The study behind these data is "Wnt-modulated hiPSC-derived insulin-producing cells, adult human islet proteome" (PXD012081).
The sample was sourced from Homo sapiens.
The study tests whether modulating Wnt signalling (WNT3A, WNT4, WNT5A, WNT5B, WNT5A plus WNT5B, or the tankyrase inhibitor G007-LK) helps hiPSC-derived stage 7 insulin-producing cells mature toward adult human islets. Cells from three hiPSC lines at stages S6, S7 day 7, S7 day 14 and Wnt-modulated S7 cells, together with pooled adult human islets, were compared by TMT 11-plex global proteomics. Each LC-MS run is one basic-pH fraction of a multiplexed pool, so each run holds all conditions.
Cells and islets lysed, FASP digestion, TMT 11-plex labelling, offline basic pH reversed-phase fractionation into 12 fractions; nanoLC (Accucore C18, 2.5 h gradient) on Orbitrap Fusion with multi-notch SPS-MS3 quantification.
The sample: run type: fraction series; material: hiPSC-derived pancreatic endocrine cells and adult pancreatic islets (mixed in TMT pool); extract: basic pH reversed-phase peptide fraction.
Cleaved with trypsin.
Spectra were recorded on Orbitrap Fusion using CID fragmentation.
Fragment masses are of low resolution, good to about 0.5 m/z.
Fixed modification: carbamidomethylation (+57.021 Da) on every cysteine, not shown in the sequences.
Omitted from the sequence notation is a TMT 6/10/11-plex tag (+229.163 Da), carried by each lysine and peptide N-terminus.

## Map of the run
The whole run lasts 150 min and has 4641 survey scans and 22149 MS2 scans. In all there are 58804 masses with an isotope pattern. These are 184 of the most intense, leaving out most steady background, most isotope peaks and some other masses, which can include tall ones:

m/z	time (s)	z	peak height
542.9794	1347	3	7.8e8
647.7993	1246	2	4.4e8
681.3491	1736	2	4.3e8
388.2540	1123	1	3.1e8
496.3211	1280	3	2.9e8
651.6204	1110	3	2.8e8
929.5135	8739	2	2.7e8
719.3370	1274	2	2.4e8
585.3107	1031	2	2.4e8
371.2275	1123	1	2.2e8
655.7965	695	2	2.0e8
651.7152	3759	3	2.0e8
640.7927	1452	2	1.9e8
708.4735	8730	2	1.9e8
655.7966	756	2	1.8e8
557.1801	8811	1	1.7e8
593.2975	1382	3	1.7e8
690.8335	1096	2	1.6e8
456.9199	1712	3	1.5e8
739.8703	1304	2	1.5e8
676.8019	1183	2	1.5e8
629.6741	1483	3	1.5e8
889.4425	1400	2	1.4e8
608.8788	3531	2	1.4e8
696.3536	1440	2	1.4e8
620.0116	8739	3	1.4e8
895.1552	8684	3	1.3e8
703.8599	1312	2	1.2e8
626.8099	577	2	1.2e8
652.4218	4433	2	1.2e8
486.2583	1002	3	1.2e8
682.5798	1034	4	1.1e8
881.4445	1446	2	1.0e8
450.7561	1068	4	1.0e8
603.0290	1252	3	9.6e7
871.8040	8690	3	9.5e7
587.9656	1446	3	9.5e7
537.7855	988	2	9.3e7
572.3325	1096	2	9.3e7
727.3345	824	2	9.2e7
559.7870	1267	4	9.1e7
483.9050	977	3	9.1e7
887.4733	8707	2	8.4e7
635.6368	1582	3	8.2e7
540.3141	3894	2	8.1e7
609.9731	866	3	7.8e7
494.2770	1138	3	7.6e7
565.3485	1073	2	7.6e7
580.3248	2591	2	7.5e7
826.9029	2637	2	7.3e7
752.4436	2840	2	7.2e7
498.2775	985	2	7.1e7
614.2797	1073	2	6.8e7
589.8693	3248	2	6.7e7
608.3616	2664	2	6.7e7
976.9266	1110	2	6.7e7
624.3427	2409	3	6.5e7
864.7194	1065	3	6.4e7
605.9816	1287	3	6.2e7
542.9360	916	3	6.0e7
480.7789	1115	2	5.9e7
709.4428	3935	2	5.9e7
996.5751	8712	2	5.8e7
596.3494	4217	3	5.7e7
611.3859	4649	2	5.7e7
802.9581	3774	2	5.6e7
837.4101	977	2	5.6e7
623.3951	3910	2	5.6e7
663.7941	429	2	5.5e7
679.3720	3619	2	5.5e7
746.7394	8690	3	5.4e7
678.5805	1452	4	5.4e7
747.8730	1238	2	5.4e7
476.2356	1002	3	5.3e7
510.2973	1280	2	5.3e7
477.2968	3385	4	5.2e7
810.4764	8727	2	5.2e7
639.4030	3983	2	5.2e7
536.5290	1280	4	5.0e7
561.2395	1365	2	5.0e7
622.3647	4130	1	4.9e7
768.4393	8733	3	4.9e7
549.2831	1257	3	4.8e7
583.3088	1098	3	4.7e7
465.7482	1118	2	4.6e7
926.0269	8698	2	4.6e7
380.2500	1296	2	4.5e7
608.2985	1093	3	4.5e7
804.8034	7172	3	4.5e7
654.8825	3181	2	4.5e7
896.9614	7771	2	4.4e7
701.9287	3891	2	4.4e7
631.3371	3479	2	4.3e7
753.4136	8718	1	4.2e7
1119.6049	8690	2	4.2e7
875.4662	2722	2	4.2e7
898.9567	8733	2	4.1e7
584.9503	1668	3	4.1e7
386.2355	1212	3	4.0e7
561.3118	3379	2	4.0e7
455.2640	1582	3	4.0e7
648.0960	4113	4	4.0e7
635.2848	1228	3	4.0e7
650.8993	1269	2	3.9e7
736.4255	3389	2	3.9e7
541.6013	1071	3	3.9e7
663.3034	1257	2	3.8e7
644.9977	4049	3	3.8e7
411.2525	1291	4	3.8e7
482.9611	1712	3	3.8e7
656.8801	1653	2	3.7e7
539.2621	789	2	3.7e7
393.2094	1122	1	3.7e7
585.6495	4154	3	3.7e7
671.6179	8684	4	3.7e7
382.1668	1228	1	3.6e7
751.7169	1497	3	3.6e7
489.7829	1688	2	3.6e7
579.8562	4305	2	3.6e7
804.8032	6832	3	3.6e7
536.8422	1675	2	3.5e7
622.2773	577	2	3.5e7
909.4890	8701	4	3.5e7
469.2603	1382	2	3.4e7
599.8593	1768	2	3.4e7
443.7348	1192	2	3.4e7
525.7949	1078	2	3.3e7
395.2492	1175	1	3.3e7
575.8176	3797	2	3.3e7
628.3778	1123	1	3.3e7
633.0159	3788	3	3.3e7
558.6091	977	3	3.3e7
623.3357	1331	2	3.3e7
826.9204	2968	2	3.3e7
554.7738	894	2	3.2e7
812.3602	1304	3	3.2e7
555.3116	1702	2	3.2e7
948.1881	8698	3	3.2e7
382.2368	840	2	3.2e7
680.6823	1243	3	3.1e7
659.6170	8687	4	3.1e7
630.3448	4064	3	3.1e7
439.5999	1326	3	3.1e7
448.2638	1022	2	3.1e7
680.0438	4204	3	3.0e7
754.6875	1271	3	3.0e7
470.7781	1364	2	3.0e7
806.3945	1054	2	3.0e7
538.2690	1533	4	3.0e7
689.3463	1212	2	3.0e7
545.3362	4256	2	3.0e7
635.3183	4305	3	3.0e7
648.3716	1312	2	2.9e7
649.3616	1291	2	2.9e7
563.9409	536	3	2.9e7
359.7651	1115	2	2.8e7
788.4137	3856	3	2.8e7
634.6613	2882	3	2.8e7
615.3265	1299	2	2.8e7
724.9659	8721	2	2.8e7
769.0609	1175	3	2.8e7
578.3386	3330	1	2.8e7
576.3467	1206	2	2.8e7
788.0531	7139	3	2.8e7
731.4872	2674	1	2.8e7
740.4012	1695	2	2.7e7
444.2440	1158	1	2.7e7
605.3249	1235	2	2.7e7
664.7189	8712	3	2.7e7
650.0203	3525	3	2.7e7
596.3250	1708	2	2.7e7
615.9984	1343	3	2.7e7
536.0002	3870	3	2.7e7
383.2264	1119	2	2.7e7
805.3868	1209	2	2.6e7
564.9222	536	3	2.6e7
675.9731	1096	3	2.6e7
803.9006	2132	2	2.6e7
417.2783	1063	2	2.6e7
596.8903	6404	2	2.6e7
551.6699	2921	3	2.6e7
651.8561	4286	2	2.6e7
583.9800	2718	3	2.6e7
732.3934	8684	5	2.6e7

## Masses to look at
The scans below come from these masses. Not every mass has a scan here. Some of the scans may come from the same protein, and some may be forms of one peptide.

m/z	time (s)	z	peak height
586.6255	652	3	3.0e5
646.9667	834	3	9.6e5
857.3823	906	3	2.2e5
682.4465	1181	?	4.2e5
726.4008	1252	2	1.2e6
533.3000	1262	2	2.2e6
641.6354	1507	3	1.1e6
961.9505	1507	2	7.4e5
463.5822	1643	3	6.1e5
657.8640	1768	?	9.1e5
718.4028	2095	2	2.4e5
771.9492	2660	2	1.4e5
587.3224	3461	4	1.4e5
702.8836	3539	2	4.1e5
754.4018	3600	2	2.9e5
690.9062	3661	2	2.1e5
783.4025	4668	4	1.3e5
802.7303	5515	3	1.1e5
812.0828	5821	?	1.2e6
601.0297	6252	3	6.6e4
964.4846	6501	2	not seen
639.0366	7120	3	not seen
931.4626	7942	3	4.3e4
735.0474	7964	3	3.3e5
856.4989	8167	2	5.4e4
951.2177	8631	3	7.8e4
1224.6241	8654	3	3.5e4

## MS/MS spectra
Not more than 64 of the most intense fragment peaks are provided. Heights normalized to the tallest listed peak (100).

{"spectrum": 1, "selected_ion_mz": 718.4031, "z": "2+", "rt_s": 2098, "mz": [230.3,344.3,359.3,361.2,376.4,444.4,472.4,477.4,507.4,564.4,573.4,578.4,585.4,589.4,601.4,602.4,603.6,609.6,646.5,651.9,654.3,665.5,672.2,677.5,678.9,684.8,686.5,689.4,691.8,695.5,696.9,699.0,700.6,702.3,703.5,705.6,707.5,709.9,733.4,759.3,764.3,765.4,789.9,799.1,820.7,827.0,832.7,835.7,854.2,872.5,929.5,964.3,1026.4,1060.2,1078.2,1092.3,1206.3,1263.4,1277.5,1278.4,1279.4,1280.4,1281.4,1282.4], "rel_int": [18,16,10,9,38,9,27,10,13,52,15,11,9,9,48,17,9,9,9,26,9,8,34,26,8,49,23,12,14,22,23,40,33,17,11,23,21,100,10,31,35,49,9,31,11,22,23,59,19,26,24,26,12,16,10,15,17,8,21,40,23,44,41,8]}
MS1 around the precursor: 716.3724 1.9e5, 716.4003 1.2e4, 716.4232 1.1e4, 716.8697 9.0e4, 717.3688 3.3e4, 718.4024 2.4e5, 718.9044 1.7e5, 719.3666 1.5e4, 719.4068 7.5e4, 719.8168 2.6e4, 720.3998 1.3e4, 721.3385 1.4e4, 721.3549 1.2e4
Potential peptides:
  NQEASLGMK (prob. 99%)
Source protein: SPATS2-like protein (SPATS2L, Q9NUQ6)
Assigned peaks: y1 at 376.4, y2 at 507.4, y3 at 564.4, y4 at 677.5, y5 at 764.3, y6 at 835.7, b1 at 344.3, b2 at 472.4, b3 at 601.4, b4 at 672.2, b5 at 759.3, b6 at 872.5, b7 at 929.5, y1-NH3 at 359.3, b4-H2O at 654.3, a2 at 444.4, a3 at 573.4, b3 iso1 at 602.4

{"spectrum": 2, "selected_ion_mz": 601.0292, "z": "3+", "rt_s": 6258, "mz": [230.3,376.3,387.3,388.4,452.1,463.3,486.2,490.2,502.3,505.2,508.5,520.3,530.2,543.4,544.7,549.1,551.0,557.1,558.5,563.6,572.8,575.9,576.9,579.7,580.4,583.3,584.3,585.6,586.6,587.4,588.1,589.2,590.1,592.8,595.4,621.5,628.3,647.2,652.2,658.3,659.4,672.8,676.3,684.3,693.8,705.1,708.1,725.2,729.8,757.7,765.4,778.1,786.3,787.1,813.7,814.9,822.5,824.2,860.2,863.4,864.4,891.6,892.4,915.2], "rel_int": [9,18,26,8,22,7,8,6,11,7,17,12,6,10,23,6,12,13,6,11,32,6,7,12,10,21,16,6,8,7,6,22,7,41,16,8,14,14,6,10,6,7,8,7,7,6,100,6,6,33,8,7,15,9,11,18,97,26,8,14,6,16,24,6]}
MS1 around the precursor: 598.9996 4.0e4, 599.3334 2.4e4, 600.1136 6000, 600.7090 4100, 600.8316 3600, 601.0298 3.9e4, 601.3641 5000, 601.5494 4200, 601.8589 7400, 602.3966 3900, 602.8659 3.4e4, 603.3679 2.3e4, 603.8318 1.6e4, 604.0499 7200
Potential peptides:
  WKEIQVGDVIR (prob. 99%)
Source protein: Phospholipid-transporting ATPase IC (ATP8B1, O43520)
Assigned peaks: y3 at 387.3, y4 at 502.3, y6 at 658.3, y7 at 786.3, b3 2+ at 452.1, b4 2+ at 508.5, b5 2+ at 572.8, b8 2+ at 708.1, b9 2+ at 757.7, p-H2O 3+ at 595.4, y3 iso1 at 388.4, y7 iso1 at 787.1

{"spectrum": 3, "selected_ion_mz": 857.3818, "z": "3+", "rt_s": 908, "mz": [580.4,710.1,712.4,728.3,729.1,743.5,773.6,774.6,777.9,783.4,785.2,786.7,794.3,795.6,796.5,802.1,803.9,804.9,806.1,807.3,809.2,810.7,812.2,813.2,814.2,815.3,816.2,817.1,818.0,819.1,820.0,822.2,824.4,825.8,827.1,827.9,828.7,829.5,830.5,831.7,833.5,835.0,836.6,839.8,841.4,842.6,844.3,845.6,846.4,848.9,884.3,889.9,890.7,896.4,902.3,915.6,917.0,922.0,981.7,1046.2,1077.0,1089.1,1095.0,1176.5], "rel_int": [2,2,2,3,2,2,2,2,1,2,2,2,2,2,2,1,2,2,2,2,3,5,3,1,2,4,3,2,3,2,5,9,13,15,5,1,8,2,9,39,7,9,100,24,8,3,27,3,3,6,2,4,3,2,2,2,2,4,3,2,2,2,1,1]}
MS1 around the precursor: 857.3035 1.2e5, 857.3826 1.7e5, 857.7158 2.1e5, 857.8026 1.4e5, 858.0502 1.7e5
Potential peptides:
  QLQECRDEEEASQEEM(ox)ASR (prob. 90%)
Source protein: Sestrin-1 (SESN1, Q9Y6P5)
Assigned peaks: y15 2+ at 922.0, b4 at 728.3, b14 2+ at 981.7, b12-H2O 2+ or b12-NH3 2+ at 844.3

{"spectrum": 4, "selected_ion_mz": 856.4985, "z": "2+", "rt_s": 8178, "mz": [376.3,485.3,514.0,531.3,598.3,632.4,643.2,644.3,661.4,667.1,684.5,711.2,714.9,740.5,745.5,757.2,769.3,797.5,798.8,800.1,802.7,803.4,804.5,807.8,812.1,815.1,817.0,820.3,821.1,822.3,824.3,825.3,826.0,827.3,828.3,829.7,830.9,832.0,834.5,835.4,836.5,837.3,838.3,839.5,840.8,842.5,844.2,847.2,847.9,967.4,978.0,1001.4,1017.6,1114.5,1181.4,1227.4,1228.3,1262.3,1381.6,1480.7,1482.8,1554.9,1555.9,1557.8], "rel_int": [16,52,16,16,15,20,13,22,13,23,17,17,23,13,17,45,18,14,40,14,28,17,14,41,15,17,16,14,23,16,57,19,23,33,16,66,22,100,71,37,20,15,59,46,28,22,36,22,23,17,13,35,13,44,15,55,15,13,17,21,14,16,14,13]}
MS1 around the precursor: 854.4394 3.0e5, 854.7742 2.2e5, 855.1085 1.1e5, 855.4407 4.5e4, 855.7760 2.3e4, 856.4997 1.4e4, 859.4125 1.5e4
Potential peptides:
  TAETLQQLLPGVGR (prob. 99%)
Source protein: Adenine DNA glycosylase (MUTYH, Q9UIF7)
Assigned peaks: y5 at 485.3, y6 at 598.3, y7 at 711.2, y9 at 967.4, y11 at 1181.4, b3 at 531.3, b4 at 632.4, b5 at 745.5, b7 at 1001.4, b8 at 1114.5, b9 at 1227.4, b12 at 1480.7, y13 or b11 at 1381.6, b9 iso1 at 1228.3

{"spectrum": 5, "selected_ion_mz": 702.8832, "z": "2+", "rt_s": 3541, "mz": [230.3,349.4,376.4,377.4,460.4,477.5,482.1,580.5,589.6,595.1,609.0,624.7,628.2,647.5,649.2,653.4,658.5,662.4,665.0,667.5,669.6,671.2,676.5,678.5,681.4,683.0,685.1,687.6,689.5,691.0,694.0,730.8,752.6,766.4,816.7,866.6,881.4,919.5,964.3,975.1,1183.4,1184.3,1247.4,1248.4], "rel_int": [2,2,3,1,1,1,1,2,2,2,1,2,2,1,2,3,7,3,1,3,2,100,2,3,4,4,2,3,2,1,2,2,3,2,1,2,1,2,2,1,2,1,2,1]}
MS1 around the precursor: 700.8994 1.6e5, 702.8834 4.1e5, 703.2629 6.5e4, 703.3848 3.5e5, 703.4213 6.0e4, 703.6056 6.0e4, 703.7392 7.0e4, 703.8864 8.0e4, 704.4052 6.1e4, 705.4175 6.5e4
Potential peptides:
  FM(ox)EQFTK (prob. 90%)
Source protein: Huntingtin-interacting protein 1 (HIP1, O00291)
Assigned peaks: y1 at 376.4, y4 at 752.6, b3 at 653.4, p-H2O 2+ at 694.0

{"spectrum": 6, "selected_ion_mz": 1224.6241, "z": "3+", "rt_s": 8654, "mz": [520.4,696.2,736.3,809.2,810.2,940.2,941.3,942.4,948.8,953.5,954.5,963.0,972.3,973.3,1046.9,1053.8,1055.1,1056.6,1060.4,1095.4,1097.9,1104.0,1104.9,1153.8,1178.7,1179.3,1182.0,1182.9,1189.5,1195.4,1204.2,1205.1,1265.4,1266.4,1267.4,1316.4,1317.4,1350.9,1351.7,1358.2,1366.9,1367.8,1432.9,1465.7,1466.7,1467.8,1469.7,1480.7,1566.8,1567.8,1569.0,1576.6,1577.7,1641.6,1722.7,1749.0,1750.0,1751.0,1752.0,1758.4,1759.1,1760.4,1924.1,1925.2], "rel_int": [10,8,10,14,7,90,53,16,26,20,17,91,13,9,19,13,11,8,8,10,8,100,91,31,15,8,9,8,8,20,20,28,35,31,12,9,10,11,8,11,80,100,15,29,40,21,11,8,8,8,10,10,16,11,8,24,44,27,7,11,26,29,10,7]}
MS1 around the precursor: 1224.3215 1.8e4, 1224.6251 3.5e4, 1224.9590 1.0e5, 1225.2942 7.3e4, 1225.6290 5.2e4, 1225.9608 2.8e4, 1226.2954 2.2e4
Potential peptides:
  YESSLYSQEYSKPADVTPLN(deam)GFSEGSK (prob. 95%)
Source protein: Microtubule-associated protein 1B (MAP1B, P46821)
Assigned peaks: y3 at 520.4, y5 at 736.3, y7 at 940.2, y10 at 1265.4, y12 at 1465.7, y15 at 1749.0, y16 2+ at 1053.8, y18 2+ at 1178.7, y21 2+ at 1350.9, b4 at 696.2, b5 at 809.2, b6 at 972.3, b9 at 1316.4, b11 at 1566.8, b12 at 1924.1, b12 2+ at 963.0, b14 2+ at 1046.9, b15 2+ at 1104.0, b16 2+ at 1153.8, b17 2+ at 1204.2, b24 2+ at 1576.6, b15-H2O 2+ or b15-NH3 2+ at 1095.4, b17-H2O 2+ or b17-NH3 2+ at 1195.4, b20 2+ or y11 at 1366.9, b5 iso1 at 810.2, y7 iso1 at 941.3, b6 iso1 at 973.3, y10 iso1 at 1266.4, b11 iso1 at 1567.8, b12 iso1 at 1925.2

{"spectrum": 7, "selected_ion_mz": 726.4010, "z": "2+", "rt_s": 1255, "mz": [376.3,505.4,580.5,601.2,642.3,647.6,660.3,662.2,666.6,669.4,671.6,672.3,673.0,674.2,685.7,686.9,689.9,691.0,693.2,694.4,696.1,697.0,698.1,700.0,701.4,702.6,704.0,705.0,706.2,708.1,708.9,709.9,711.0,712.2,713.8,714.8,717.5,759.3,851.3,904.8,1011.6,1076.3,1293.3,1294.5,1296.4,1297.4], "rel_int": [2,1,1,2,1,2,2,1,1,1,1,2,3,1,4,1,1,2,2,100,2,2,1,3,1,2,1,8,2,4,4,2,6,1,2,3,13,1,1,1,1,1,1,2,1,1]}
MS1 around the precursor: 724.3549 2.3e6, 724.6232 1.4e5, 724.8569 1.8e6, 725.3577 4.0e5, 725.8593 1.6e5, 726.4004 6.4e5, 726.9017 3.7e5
Potential peptides:
  NQEASLGM(ox)K (prob. 90%)
Source protein: SPATS2-like protein (SPATS2L, Q9NUQ6)
Assigned peaks: y1 at 376.3, y4 at 693.2, p-H2O 2+ at 717.5

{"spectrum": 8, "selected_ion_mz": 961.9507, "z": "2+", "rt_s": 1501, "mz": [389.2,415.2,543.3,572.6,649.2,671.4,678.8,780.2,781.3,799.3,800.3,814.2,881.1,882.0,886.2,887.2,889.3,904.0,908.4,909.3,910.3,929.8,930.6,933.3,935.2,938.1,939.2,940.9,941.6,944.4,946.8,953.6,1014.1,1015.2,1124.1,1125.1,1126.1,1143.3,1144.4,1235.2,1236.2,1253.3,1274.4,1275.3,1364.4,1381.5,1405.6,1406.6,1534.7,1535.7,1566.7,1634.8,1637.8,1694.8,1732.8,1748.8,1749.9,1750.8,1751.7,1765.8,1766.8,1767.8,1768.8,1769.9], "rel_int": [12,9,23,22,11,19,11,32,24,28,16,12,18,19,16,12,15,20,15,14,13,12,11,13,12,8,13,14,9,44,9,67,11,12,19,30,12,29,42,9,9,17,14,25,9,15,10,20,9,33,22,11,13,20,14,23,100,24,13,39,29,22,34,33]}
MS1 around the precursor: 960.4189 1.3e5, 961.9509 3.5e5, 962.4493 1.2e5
Potential peptides:
  GAGQQQSQEMMEVDR (prob. 99%)
Source protein: Protein phosphatase 1 regulatory subunit 7 (PPP1R7, Q15435)
Assigned peaks: y3 at 389.2, y5 at 649.2, y6 at 780.2, y9 at 1124.1, b3 at 415.2, b4 at 543.3, b5 at 671.4, b6 at 799.3, b7 at 886.2, b9 at 1143.3, b10 at 1274.4, b11 at 1405.6, b12 at 1534.7, b14 at 1748.8, b6 iso1 at 800.3

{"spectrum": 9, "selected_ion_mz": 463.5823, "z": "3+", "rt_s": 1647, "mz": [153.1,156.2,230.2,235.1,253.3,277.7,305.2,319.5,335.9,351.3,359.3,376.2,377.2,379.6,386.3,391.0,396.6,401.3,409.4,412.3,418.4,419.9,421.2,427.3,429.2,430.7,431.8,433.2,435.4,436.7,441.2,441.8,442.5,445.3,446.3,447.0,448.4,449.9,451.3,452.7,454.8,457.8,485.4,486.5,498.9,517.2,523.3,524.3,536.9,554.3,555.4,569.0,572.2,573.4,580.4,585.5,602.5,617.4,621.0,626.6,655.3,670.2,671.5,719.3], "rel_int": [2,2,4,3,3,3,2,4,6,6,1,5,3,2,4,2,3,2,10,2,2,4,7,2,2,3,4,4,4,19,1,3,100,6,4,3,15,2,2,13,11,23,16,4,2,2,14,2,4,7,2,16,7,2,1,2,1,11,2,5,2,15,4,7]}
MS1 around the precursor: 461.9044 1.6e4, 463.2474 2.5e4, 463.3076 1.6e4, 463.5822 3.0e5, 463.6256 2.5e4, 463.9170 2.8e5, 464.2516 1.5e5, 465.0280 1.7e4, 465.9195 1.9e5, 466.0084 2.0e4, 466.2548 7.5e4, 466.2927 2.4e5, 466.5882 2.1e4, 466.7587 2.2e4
Potential peptides:
  VGVSM(ox)FNRPH (prob. 99%)
Source protein: Transmembrane protein 14C (TMEM14C, Q9P0S9)
Assigned peaks: y1 at 156.2, y4 at 523.3, y5 at 670.2, y7 2+ at 452.7, b2 at 386.3, b3 at 485.4, b4 at 572.2, b5 at 719.3, b8 2+ at 569.0, b9 2+ at 617.4, b4-H2O at 554.3, y6 2+ or y3 at 409.4, p-H2O 3+ at 457.8, b3 iso1 at 486.5, y4 iso1 at 524.3, b4-H2O iso1 at 555.4, b4 iso1 at 573.4

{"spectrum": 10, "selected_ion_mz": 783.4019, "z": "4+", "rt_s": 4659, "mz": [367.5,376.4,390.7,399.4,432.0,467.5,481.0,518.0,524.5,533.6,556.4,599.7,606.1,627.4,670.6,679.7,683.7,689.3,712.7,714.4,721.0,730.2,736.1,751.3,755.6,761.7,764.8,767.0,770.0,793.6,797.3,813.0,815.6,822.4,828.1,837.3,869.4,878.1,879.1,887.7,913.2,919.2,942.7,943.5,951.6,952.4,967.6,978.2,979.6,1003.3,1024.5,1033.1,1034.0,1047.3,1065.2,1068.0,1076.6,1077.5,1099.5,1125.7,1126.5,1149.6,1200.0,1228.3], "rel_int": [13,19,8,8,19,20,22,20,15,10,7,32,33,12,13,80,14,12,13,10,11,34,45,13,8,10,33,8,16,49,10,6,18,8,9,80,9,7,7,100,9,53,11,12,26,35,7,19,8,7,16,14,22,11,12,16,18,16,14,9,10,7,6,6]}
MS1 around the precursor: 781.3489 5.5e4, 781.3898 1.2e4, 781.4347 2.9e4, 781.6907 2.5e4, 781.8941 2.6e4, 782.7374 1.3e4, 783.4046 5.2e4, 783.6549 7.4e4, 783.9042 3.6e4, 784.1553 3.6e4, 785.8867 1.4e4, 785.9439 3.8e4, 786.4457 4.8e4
Potential peptides:
  TPQASTYSYETSDLCYTAEKK (prob. 99%)
Source protein: Microtubule-associated protein 1B (MAP1B, P46821)
Assigned peaks: y1 at 376.4, y2 2+ at 367.5, y3 2+ at 432.0, y4 2+ at 467.5, y5 2+ at 518.0, y6 2+ at 599.7, y8 2+ at 736.1, y9 2+ at 793.6, y10 2+ at 837.3, y12 2+ at 952.4, y13 2+ at 1034.0, b3 at 556.4, b4 at 627.4, b5 at 714.4, b6 at 815.6, b11 2+ at 730.2, b15 2+ at 967.6, b17 2+ at 1099.5, y15-H2O 2+ at 1149.6, b11-H2O 2+ at 721.0, b10 2+ or y7 2+ at 679.7, y11 2+ or b14 2+ at 887.7

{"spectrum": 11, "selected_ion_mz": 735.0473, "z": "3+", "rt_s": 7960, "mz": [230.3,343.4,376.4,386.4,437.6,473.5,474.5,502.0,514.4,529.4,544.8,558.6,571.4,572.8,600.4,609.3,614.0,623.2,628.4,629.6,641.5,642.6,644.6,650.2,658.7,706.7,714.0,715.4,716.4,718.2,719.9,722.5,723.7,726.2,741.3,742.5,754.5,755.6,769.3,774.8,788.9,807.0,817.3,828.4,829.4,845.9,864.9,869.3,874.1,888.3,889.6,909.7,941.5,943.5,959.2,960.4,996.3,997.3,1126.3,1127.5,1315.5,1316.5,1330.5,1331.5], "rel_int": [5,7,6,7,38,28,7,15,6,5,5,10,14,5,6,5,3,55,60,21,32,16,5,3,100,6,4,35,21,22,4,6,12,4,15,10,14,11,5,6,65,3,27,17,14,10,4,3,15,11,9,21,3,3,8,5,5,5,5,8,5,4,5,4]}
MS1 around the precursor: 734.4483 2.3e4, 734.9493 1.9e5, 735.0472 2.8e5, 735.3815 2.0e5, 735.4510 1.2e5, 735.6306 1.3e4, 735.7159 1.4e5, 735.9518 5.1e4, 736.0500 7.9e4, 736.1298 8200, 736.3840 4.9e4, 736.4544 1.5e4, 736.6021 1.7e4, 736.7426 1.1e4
Potential peptides:
  ERTAADELEAFLGGGAPGGR (prob. 99%)
Source protein: Rab-like protein 6 (RABL6, Q3YEC7)
Assigned peaks: y4 at 386.4, y6 at 514.4, y7 at 571.4, y8 at 628.4, y9 at 741.3, y10 at 888.3, y12 2+ at 544.8, y14 at 1330.5, b6 2+ at 437.6, b7 2+ at 502.0, b8 2+ at 558.6, b9 2+ at 623.2, b10 at 1315.5, b10 2+ at 658.7, b12 2+ at 788.9, b13 2+ at 817.3, b14 2+ at 845.9, b15 2+ at 874.1, b16 2+ at 909.7, y15 2+ or b11-NH3 2+ at 723.7, y8 iso1 at 629.6, b10 iso1 at 1316.5, y14 iso1 at 1331.5

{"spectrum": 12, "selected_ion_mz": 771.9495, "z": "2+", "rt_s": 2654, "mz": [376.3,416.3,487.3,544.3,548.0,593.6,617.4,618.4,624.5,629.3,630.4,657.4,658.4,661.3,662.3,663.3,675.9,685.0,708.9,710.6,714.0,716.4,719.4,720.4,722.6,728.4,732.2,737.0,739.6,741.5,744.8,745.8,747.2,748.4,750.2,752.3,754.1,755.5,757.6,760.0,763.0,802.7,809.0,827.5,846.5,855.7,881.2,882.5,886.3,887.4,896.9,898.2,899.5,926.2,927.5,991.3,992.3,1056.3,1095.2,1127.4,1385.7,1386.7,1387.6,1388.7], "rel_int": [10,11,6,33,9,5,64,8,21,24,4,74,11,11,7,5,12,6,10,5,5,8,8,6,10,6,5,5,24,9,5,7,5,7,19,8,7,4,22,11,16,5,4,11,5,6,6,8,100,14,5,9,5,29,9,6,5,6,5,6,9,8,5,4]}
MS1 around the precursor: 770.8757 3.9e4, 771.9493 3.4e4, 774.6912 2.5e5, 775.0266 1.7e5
Potential peptides:
  GTVGPSGEPGVK (prob. 90%)
Source protein: Collagen alpha-1(XXVI) chain (COL26A1, Q96A83)
Assigned peaks: y1 at 376.3, y4 at 629.3, b3 at 487.3, b4 at 544.3, b6 at 728.4, y5-NH3 at 741.5, b6-H2O at 710.6, p-H2O 2+ at 763.0, y4 iso1 at 630.4

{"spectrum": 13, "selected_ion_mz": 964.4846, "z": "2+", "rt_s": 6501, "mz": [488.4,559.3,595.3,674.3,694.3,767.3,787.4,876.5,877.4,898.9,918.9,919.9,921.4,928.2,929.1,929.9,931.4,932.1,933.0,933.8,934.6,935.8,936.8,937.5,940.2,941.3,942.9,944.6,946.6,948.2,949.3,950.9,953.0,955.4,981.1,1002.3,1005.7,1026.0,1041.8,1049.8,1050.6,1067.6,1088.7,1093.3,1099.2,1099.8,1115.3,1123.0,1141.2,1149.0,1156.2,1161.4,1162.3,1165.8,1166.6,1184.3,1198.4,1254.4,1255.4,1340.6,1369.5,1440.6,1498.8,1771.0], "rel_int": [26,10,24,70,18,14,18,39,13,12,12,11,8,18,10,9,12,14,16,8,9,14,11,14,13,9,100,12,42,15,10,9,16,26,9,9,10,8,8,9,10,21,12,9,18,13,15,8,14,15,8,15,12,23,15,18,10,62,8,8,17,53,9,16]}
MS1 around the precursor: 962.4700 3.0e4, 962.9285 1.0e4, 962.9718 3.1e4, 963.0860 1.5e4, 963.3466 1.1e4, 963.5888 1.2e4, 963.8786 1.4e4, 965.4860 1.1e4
Potential peptides:
  SLEDLCSQYDLTVR (prob. 99%)
Source protein: DNA-directed RNA polymerase III subunit RPC1 (POLR3A, O14802)
Assigned peaks: y4 at 488.4, y10 at 1254.4, y11 at 1369.5, y12 at 1498.8, b3 at 559.3, b4 at 674.3, b5 at 787.4, b10 at 1440.6, p-H2O 2+ at 955.4, y10 iso1 at 1255.4

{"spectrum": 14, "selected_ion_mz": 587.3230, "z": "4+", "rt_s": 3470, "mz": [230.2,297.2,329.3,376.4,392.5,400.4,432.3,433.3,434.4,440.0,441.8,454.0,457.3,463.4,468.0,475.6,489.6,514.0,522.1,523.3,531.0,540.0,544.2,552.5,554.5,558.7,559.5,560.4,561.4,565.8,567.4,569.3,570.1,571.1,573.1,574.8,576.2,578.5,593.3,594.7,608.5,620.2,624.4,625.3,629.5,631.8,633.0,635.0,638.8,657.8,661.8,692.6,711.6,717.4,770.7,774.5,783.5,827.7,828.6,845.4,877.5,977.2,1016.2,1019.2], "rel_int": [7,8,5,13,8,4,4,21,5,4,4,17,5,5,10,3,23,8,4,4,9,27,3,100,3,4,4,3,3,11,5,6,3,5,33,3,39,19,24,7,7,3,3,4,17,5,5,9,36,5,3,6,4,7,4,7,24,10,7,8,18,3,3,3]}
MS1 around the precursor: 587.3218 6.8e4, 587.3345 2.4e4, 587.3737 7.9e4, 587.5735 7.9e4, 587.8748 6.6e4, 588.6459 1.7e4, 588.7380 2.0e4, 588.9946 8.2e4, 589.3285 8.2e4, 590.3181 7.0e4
Potential peptides:
  SHLGPKPFGCDVCGK (prob. 99%)
Source protein: Zinc finger protein 48 (ZNF48, Q96MX3)
Assigned peaks: y1 at 376.4, y2 at 433.3, y3 at 593.3, y9 2+ at 635.0, b3 at 567.4, b4 at 624.4, b6 2+ at 540.0, b10 2+ at 770.7, b11 3+ at 552.5, b12 2+ at 877.5, b13 3+ at 638.8, y2 iso1 at 434.4

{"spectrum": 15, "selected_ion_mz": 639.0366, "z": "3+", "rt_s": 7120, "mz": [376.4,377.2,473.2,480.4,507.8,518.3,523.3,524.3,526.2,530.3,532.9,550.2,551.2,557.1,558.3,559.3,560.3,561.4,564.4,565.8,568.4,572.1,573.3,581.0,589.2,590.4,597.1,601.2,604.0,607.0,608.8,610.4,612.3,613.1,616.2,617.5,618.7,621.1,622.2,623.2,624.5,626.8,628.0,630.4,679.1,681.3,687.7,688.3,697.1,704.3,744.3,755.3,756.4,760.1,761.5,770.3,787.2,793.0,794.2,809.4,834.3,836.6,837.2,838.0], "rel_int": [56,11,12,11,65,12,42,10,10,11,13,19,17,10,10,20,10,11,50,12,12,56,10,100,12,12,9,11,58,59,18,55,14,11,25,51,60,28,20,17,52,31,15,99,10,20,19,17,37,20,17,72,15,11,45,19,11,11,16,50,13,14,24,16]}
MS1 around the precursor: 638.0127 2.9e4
Potential peptides:
  ETVPVPPEGVASFK (prob. 99%)
Source protein: E3 ubiquitin-protein ligase TRIM56 (TRIM56, Q9BRZ2)
Assigned peaks: y1 at 376.4, y2 at 523.3, y3 at 610.4, y4 at 681.3, y9 2+ at 581.0, y10 2+ at 630.4, y11 2+ at 679.1, b3 at 559.3, b5 at 755.3, b9 2+ at 568.4, b12 2+ at 697.1, b13-H2O 2+ at 761.5, y1 iso1 at 377.2, y2 iso1 at 524.3, b3 iso1 at 560.3, b5 iso1 at 756.4

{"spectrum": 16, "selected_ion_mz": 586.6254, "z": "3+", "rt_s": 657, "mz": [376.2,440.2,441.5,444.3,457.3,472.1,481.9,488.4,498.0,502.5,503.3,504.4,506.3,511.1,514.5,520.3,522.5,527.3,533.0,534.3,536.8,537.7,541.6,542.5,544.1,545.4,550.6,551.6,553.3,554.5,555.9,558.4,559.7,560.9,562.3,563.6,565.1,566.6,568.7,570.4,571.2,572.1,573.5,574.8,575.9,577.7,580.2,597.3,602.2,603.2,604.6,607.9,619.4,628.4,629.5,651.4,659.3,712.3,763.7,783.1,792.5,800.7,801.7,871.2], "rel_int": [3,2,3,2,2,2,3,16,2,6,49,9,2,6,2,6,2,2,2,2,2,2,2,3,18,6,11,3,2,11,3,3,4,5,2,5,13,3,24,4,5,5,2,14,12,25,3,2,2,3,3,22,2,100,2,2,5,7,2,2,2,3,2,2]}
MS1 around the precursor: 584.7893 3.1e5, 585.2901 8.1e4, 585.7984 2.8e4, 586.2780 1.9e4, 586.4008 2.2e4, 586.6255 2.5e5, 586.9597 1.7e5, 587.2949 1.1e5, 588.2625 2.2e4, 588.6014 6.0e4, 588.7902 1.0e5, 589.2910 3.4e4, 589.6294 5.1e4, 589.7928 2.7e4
Potential peptides:
  GTDVREPDDSPQGR (prob. 99%)
Source protein: C-type mannose receptor 2 (MRC2, Q9UBG0)
Assigned peaks: y5 at 544.1, y6 at 659.3, y11 2+ at 628.4, b3 at 503.3, b4 at 602.2, b8 2+ at 550.6, b9 2+ at 607.9, b3 iso1 at 504.4

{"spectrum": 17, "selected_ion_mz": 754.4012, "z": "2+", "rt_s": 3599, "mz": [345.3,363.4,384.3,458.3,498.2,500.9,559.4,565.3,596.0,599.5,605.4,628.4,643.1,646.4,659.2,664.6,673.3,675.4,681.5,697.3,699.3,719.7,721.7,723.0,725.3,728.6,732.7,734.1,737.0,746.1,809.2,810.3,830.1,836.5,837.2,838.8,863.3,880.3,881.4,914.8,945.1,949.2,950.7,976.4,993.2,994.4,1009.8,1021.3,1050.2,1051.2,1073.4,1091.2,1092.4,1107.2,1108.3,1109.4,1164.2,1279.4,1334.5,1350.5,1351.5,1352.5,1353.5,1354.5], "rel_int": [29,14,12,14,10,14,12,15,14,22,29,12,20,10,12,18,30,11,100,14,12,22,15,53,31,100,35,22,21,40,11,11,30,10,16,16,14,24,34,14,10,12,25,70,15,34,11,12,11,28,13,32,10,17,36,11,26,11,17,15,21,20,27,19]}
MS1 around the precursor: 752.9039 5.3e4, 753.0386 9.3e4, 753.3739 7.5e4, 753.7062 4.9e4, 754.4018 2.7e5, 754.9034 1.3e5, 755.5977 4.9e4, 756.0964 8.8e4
Potential peptides:
  DLTSYAINPER (prob. 99%)
Source protein: BEN domain-containing protein 3 (BEND3, Q5T5X7)
Assigned peaks: y6 at 699.3, b1 at 345.3, b2 at 458.3, b3 at 559.4, b4 at 646.4, b5 at 809.2, b6 at 880.3, y4-NH3 at 498.2, y5 or b4-H2O at 628.4

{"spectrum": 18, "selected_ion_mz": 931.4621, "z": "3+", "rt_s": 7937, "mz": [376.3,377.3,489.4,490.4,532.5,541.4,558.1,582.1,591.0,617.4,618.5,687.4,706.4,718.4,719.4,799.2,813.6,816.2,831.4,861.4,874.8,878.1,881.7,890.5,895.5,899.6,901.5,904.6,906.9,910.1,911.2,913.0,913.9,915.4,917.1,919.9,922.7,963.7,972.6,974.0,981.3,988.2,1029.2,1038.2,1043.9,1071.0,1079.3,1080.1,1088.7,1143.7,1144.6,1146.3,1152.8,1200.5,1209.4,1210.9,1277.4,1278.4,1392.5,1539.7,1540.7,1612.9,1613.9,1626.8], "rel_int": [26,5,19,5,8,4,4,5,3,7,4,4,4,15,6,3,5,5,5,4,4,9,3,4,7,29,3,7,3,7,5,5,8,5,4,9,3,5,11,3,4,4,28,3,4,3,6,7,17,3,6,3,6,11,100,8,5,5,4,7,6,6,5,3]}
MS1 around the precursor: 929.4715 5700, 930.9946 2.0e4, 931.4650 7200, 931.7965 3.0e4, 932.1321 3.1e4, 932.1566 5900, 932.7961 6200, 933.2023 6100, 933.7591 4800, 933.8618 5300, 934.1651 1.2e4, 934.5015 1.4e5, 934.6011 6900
Potential peptides:
  SQIEETDNMDFSSM(ox)TLTQIK (prob. 98%)
Source protein: Huntingtin-interacting protein 1 (HIP1, O00291)
Assigned peaks: y1 at 376.3, y2 at 489.4, y3 at 617.4, y4 at 718.4, b4 at 687.4, b11 at 1539.7, b12 at 1626.8, b16 2+ at 1038.2, b17 2+ at 1088.7, b19 2+ at 1209.4, b3-NH3 at 541.4, b6-H2O at 899.6, b15-H2O 2+ at 972.6, b16-H2O 2+ at 1029.2, b19-H2O 2+ or b19-NH3 2+ at 1200.5, y1 iso1 at 377.3, y2 iso1 at 490.4, y3 iso1 at 618.5, y4 iso1 at 719.4, b11 iso1 at 1540.7

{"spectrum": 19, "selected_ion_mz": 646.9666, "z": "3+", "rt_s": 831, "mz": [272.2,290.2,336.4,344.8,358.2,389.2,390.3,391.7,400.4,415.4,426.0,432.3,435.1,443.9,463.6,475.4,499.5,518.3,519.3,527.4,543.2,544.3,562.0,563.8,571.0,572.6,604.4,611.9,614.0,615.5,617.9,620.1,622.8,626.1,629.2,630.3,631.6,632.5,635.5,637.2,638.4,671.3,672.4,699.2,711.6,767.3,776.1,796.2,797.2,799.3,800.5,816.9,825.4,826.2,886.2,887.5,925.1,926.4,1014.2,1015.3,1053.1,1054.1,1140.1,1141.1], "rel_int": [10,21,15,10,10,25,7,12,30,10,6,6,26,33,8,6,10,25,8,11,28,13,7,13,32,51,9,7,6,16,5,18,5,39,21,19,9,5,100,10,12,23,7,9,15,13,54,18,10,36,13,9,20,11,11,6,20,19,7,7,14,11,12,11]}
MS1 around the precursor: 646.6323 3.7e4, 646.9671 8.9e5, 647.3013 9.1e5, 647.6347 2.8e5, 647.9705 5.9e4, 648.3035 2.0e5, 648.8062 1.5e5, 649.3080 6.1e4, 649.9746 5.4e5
Compared with scan 8, this peptide measures about 15.99 Da heavier. Recurring here: that scan's b3, b4, b5, b6, b7 and y3. Moved by the same mass: scan 8's y6 to 796.2.
Potential peptides:
  GAGQQQSQEM(ox)MEVDR (prob. 75%)
  GAGQQQSQEMM(ox)EVDR (prob. 20%)
Positional isomers that this scan does not fully resolve.
Source protein: Protein phosphatase 1 regulatory subunit 7 (PPP1R7, Q15435)
Assigned peaks for the leading candidate: y2 at 290.2, y3 at 389.2, y6 at 796.2, y7 at 925.1, y7 2+ at 463.6, y8 2+ at 527.4, y9 2+ at 571.0, y11 2+ at 699.2, b2 at 358.2, b3 at 415.4, b4 at 543.2, b5 at 671.3, b6 at 799.3, b6 2+ at 400.4, b7 at 886.2, b7 2+ at 443.9, b8 at 1014.2, b9 2+ at 572.6, b11 2+ at 711.6, b12 2+ at 776.1, b13 2+ at 825.4, b4 2+ or y2-H2O at 272.2, y4 or y8-H2O 2+ at 518.3, y3 iso1 at 390.3, b4 iso1 at 544.3, b5 iso1 at 672.4, y6 iso1 at 797.2

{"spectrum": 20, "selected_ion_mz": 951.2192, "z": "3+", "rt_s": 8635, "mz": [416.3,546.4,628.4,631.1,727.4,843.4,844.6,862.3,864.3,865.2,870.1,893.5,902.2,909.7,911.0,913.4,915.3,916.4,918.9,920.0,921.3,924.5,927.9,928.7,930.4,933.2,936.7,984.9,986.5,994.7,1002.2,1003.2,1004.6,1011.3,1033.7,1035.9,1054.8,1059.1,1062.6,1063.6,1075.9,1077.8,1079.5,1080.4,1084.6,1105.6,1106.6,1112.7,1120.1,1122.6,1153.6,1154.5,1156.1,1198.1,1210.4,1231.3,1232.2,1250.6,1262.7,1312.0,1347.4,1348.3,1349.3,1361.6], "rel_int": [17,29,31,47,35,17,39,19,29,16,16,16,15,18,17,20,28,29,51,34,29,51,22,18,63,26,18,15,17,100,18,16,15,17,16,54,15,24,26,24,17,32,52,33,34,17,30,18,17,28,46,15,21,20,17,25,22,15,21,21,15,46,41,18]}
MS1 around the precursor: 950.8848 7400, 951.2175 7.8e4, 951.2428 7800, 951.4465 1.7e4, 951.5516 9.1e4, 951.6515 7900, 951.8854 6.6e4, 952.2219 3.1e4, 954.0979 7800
Potential peptides:
  VEGIVHPTTAEIDLKEDIGK (prob. 99%)
Source protein: Core histone macro-H2A.2 (MACROH2A2, Q9P0M6)
Assigned peaks: y3 at 546.4, y14 2+ at 994.7, y16 2+ at 1112.7, y19 2+ at 1262.7, b4 at 628.4, b5 at 727.4, b8 at 1062.6, b17 2+ at 1153.6, b18 2+ at 1210.4, y13 3+ or y7 2+ at 631.1

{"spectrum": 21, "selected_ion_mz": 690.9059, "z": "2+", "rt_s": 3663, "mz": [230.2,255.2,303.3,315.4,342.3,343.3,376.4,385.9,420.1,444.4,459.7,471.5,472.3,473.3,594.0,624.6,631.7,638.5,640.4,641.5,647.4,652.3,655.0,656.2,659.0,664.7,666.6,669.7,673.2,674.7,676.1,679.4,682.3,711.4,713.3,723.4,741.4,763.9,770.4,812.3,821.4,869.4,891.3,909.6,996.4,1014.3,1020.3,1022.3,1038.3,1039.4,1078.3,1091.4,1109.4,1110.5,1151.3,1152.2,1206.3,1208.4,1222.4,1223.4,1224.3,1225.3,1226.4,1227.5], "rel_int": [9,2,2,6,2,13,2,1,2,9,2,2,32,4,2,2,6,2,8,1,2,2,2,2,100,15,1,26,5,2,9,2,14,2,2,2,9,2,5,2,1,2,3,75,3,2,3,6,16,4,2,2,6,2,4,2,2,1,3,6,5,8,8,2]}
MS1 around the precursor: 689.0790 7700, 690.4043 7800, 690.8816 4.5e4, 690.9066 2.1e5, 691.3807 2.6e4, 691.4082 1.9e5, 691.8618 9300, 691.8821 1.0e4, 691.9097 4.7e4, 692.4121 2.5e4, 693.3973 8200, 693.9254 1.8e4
Potential peptides:
  LEPTAPALSPR (prob. 99%)
Source protein: LIM domain-containing protein ajuba (AJUBA, Q96IF1)
Assigned peaks: y6 at 640.4, y7 at 711.4, y9 at 909.6, y10 at 1038.3, b1 at 343.3, b5 at 741.4, y2-NH3 at 255.2, y3-NH3 at 342.3, a1 at 315.4, a2 at 444.4, y4 or b2 at 472.3, p-H2O 2+ at 682.3, y6 iso1 at 641.5, y10 iso1 at 1039.4

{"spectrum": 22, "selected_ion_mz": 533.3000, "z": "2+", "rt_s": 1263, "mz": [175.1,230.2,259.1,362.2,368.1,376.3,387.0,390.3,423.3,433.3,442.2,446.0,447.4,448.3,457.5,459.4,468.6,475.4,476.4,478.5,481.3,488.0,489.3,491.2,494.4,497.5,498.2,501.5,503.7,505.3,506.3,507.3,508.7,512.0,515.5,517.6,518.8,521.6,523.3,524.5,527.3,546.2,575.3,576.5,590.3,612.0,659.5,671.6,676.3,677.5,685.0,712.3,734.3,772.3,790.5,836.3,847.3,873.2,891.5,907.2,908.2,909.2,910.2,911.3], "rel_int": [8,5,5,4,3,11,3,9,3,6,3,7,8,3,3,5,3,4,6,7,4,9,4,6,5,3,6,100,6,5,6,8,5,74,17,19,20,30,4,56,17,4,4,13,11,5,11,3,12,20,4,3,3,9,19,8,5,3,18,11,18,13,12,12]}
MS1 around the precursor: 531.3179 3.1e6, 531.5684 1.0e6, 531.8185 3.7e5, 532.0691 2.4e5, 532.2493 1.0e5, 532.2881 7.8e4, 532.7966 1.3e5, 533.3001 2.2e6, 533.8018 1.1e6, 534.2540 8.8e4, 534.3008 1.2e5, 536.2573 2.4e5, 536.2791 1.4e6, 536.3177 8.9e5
Potential peptides:
  CTVSLTR (prob. 99%)
Source protein: SPATS2-like protein (SPATS2L, Q9NUQ6)
Assigned peaks: y1 at 175.1, y4 at 476.4, y5 at 575.3, y6 at 676.3, b1 at 390.3, b2 at 491.2, b3 at 590.3, b4 at 677.5, b5 at 790.5, b6 at 891.5, y2-NH3 at 259.1, a1 at 362.2, p-H2O 2+ at 524.5

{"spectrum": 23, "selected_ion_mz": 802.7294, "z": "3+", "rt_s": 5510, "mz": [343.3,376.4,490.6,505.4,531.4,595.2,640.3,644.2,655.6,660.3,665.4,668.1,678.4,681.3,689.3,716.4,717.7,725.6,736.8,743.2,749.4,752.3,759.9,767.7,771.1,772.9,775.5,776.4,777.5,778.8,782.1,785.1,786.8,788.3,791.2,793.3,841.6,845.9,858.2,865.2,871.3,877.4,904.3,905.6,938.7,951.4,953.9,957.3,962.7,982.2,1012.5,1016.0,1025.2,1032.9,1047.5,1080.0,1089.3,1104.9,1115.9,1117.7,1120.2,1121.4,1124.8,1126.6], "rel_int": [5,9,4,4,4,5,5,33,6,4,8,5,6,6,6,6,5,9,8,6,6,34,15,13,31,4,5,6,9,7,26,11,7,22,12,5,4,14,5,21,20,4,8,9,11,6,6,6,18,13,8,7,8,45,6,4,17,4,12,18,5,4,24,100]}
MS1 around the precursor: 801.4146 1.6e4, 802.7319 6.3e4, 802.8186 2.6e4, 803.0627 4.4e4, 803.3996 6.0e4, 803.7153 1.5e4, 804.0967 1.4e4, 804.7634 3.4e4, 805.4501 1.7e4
Potential peptides:
  ITSFPESEGYSYETSTK plus a sodium ion in place of a proton (+21.982 Da), site not determined (prob. 90%)
Source protein: Microtubule-associated protein 1B (MAP1B, P46821)
Assigned peaks: y1 at 376.4, y4 at 665.4, y9 2+ at 644.2, y11 2+ at 752.3, y13 2+ at 865.2, y14 2+ at 938.7, y15 2+ at 982.2, y16 2+ at 1032.9, b1 at 343.3, b3 at 531.4, b4 at 678.4, b5 at 775.5, b13 2+ at 871.3, b16 2+ at 1016.0, b4-H2O at 660.3

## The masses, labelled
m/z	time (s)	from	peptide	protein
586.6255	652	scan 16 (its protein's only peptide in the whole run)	GTDVREPDDSPQGR	MRC2 (rests on one peptide)
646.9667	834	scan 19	GAGQQQSQEM(ox)MEVDR (site uncertain)	PPP1R7
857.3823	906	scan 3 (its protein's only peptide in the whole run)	QLQECRDEEEASQEEM(ox)ASR	SESN1 (rests on one peptide)
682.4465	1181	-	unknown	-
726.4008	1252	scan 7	NQEASLGM(ox)K	SPATS2L
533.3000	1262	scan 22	CTVSLTR	SPATS2L
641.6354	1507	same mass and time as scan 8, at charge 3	GAGQQQSQEMMEVDR	PPP1R7
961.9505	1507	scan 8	GAGQQQSQEMMEVDR	PPP1R7
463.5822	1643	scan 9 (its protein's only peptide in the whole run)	VGVSM(ox)FNRPH	TMEM14C (rests on one peptide)
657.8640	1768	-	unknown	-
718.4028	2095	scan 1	NQEASLGMK	SPATS2L
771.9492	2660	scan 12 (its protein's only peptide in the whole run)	GTVGPSGEPGVK	COL26A1 (rests on one peptide)
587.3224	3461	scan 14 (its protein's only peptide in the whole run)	SHLGPKPFGCDVCGK	ZNF48 (rests on one peptide)
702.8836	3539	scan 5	FM(ox)EQFTK	HIP1
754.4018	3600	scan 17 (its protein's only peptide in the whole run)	DLTSYAINPER	BEND3 (rests on one peptide)
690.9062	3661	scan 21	LEPTAPALSPR	AJUBA
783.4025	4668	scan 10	TPQASTYSYETSDLCYTAEKK	MAP1B
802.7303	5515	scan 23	ITSFPESEGYSYETSTK with a sodium ion in place of a proton (+21.982 Da); the site is not settled	MAP1B
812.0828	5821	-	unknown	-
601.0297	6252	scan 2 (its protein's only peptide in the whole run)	WKEIQVGDVIR	ATP8B1 (rests on one peptide)
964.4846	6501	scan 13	SLEDLCSQYDLTVR	POLR3A
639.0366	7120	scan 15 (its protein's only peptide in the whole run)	ETVPVPPEGVASFK	TRIM56 (rests on one peptide)
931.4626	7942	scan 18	SQIEETDNMDFSSM(ox)TLTQIK	HIP1
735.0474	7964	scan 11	ERTAADELEAFLGGGAPGGR	RABL6
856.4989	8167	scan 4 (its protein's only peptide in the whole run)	TAETLQQLLPGVGR	MUTYH (rests on one peptide)
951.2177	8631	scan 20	VEGIVHPTTAEIDLKEDIGK	MACROH2A2
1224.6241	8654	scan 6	YESSLYSQEYSKPADVTPLN(deam)GFSEGSK	MAP1B

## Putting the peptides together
- Scans 1, 7 and 22: 2 peptides of SPATS2-like protein (SPATS2L, Q9NUQ6). These scans cover residues 231-237 and 489-497 of its 558 residues.
- Scans 5 and 18: 2 peptides of Huntingtin-interacting protein 1 (HIP1, O00291). These scans cover residues 262-268 and 958-977 of its 1037 residues.
- Scans 6, 10 and 23: 3 peptides of Microtubule-associated protein 1B (MAP1B, P46821). These scans cover residues 1165-1191, 2014-2030 and 2051-2071 of its 2468 residues.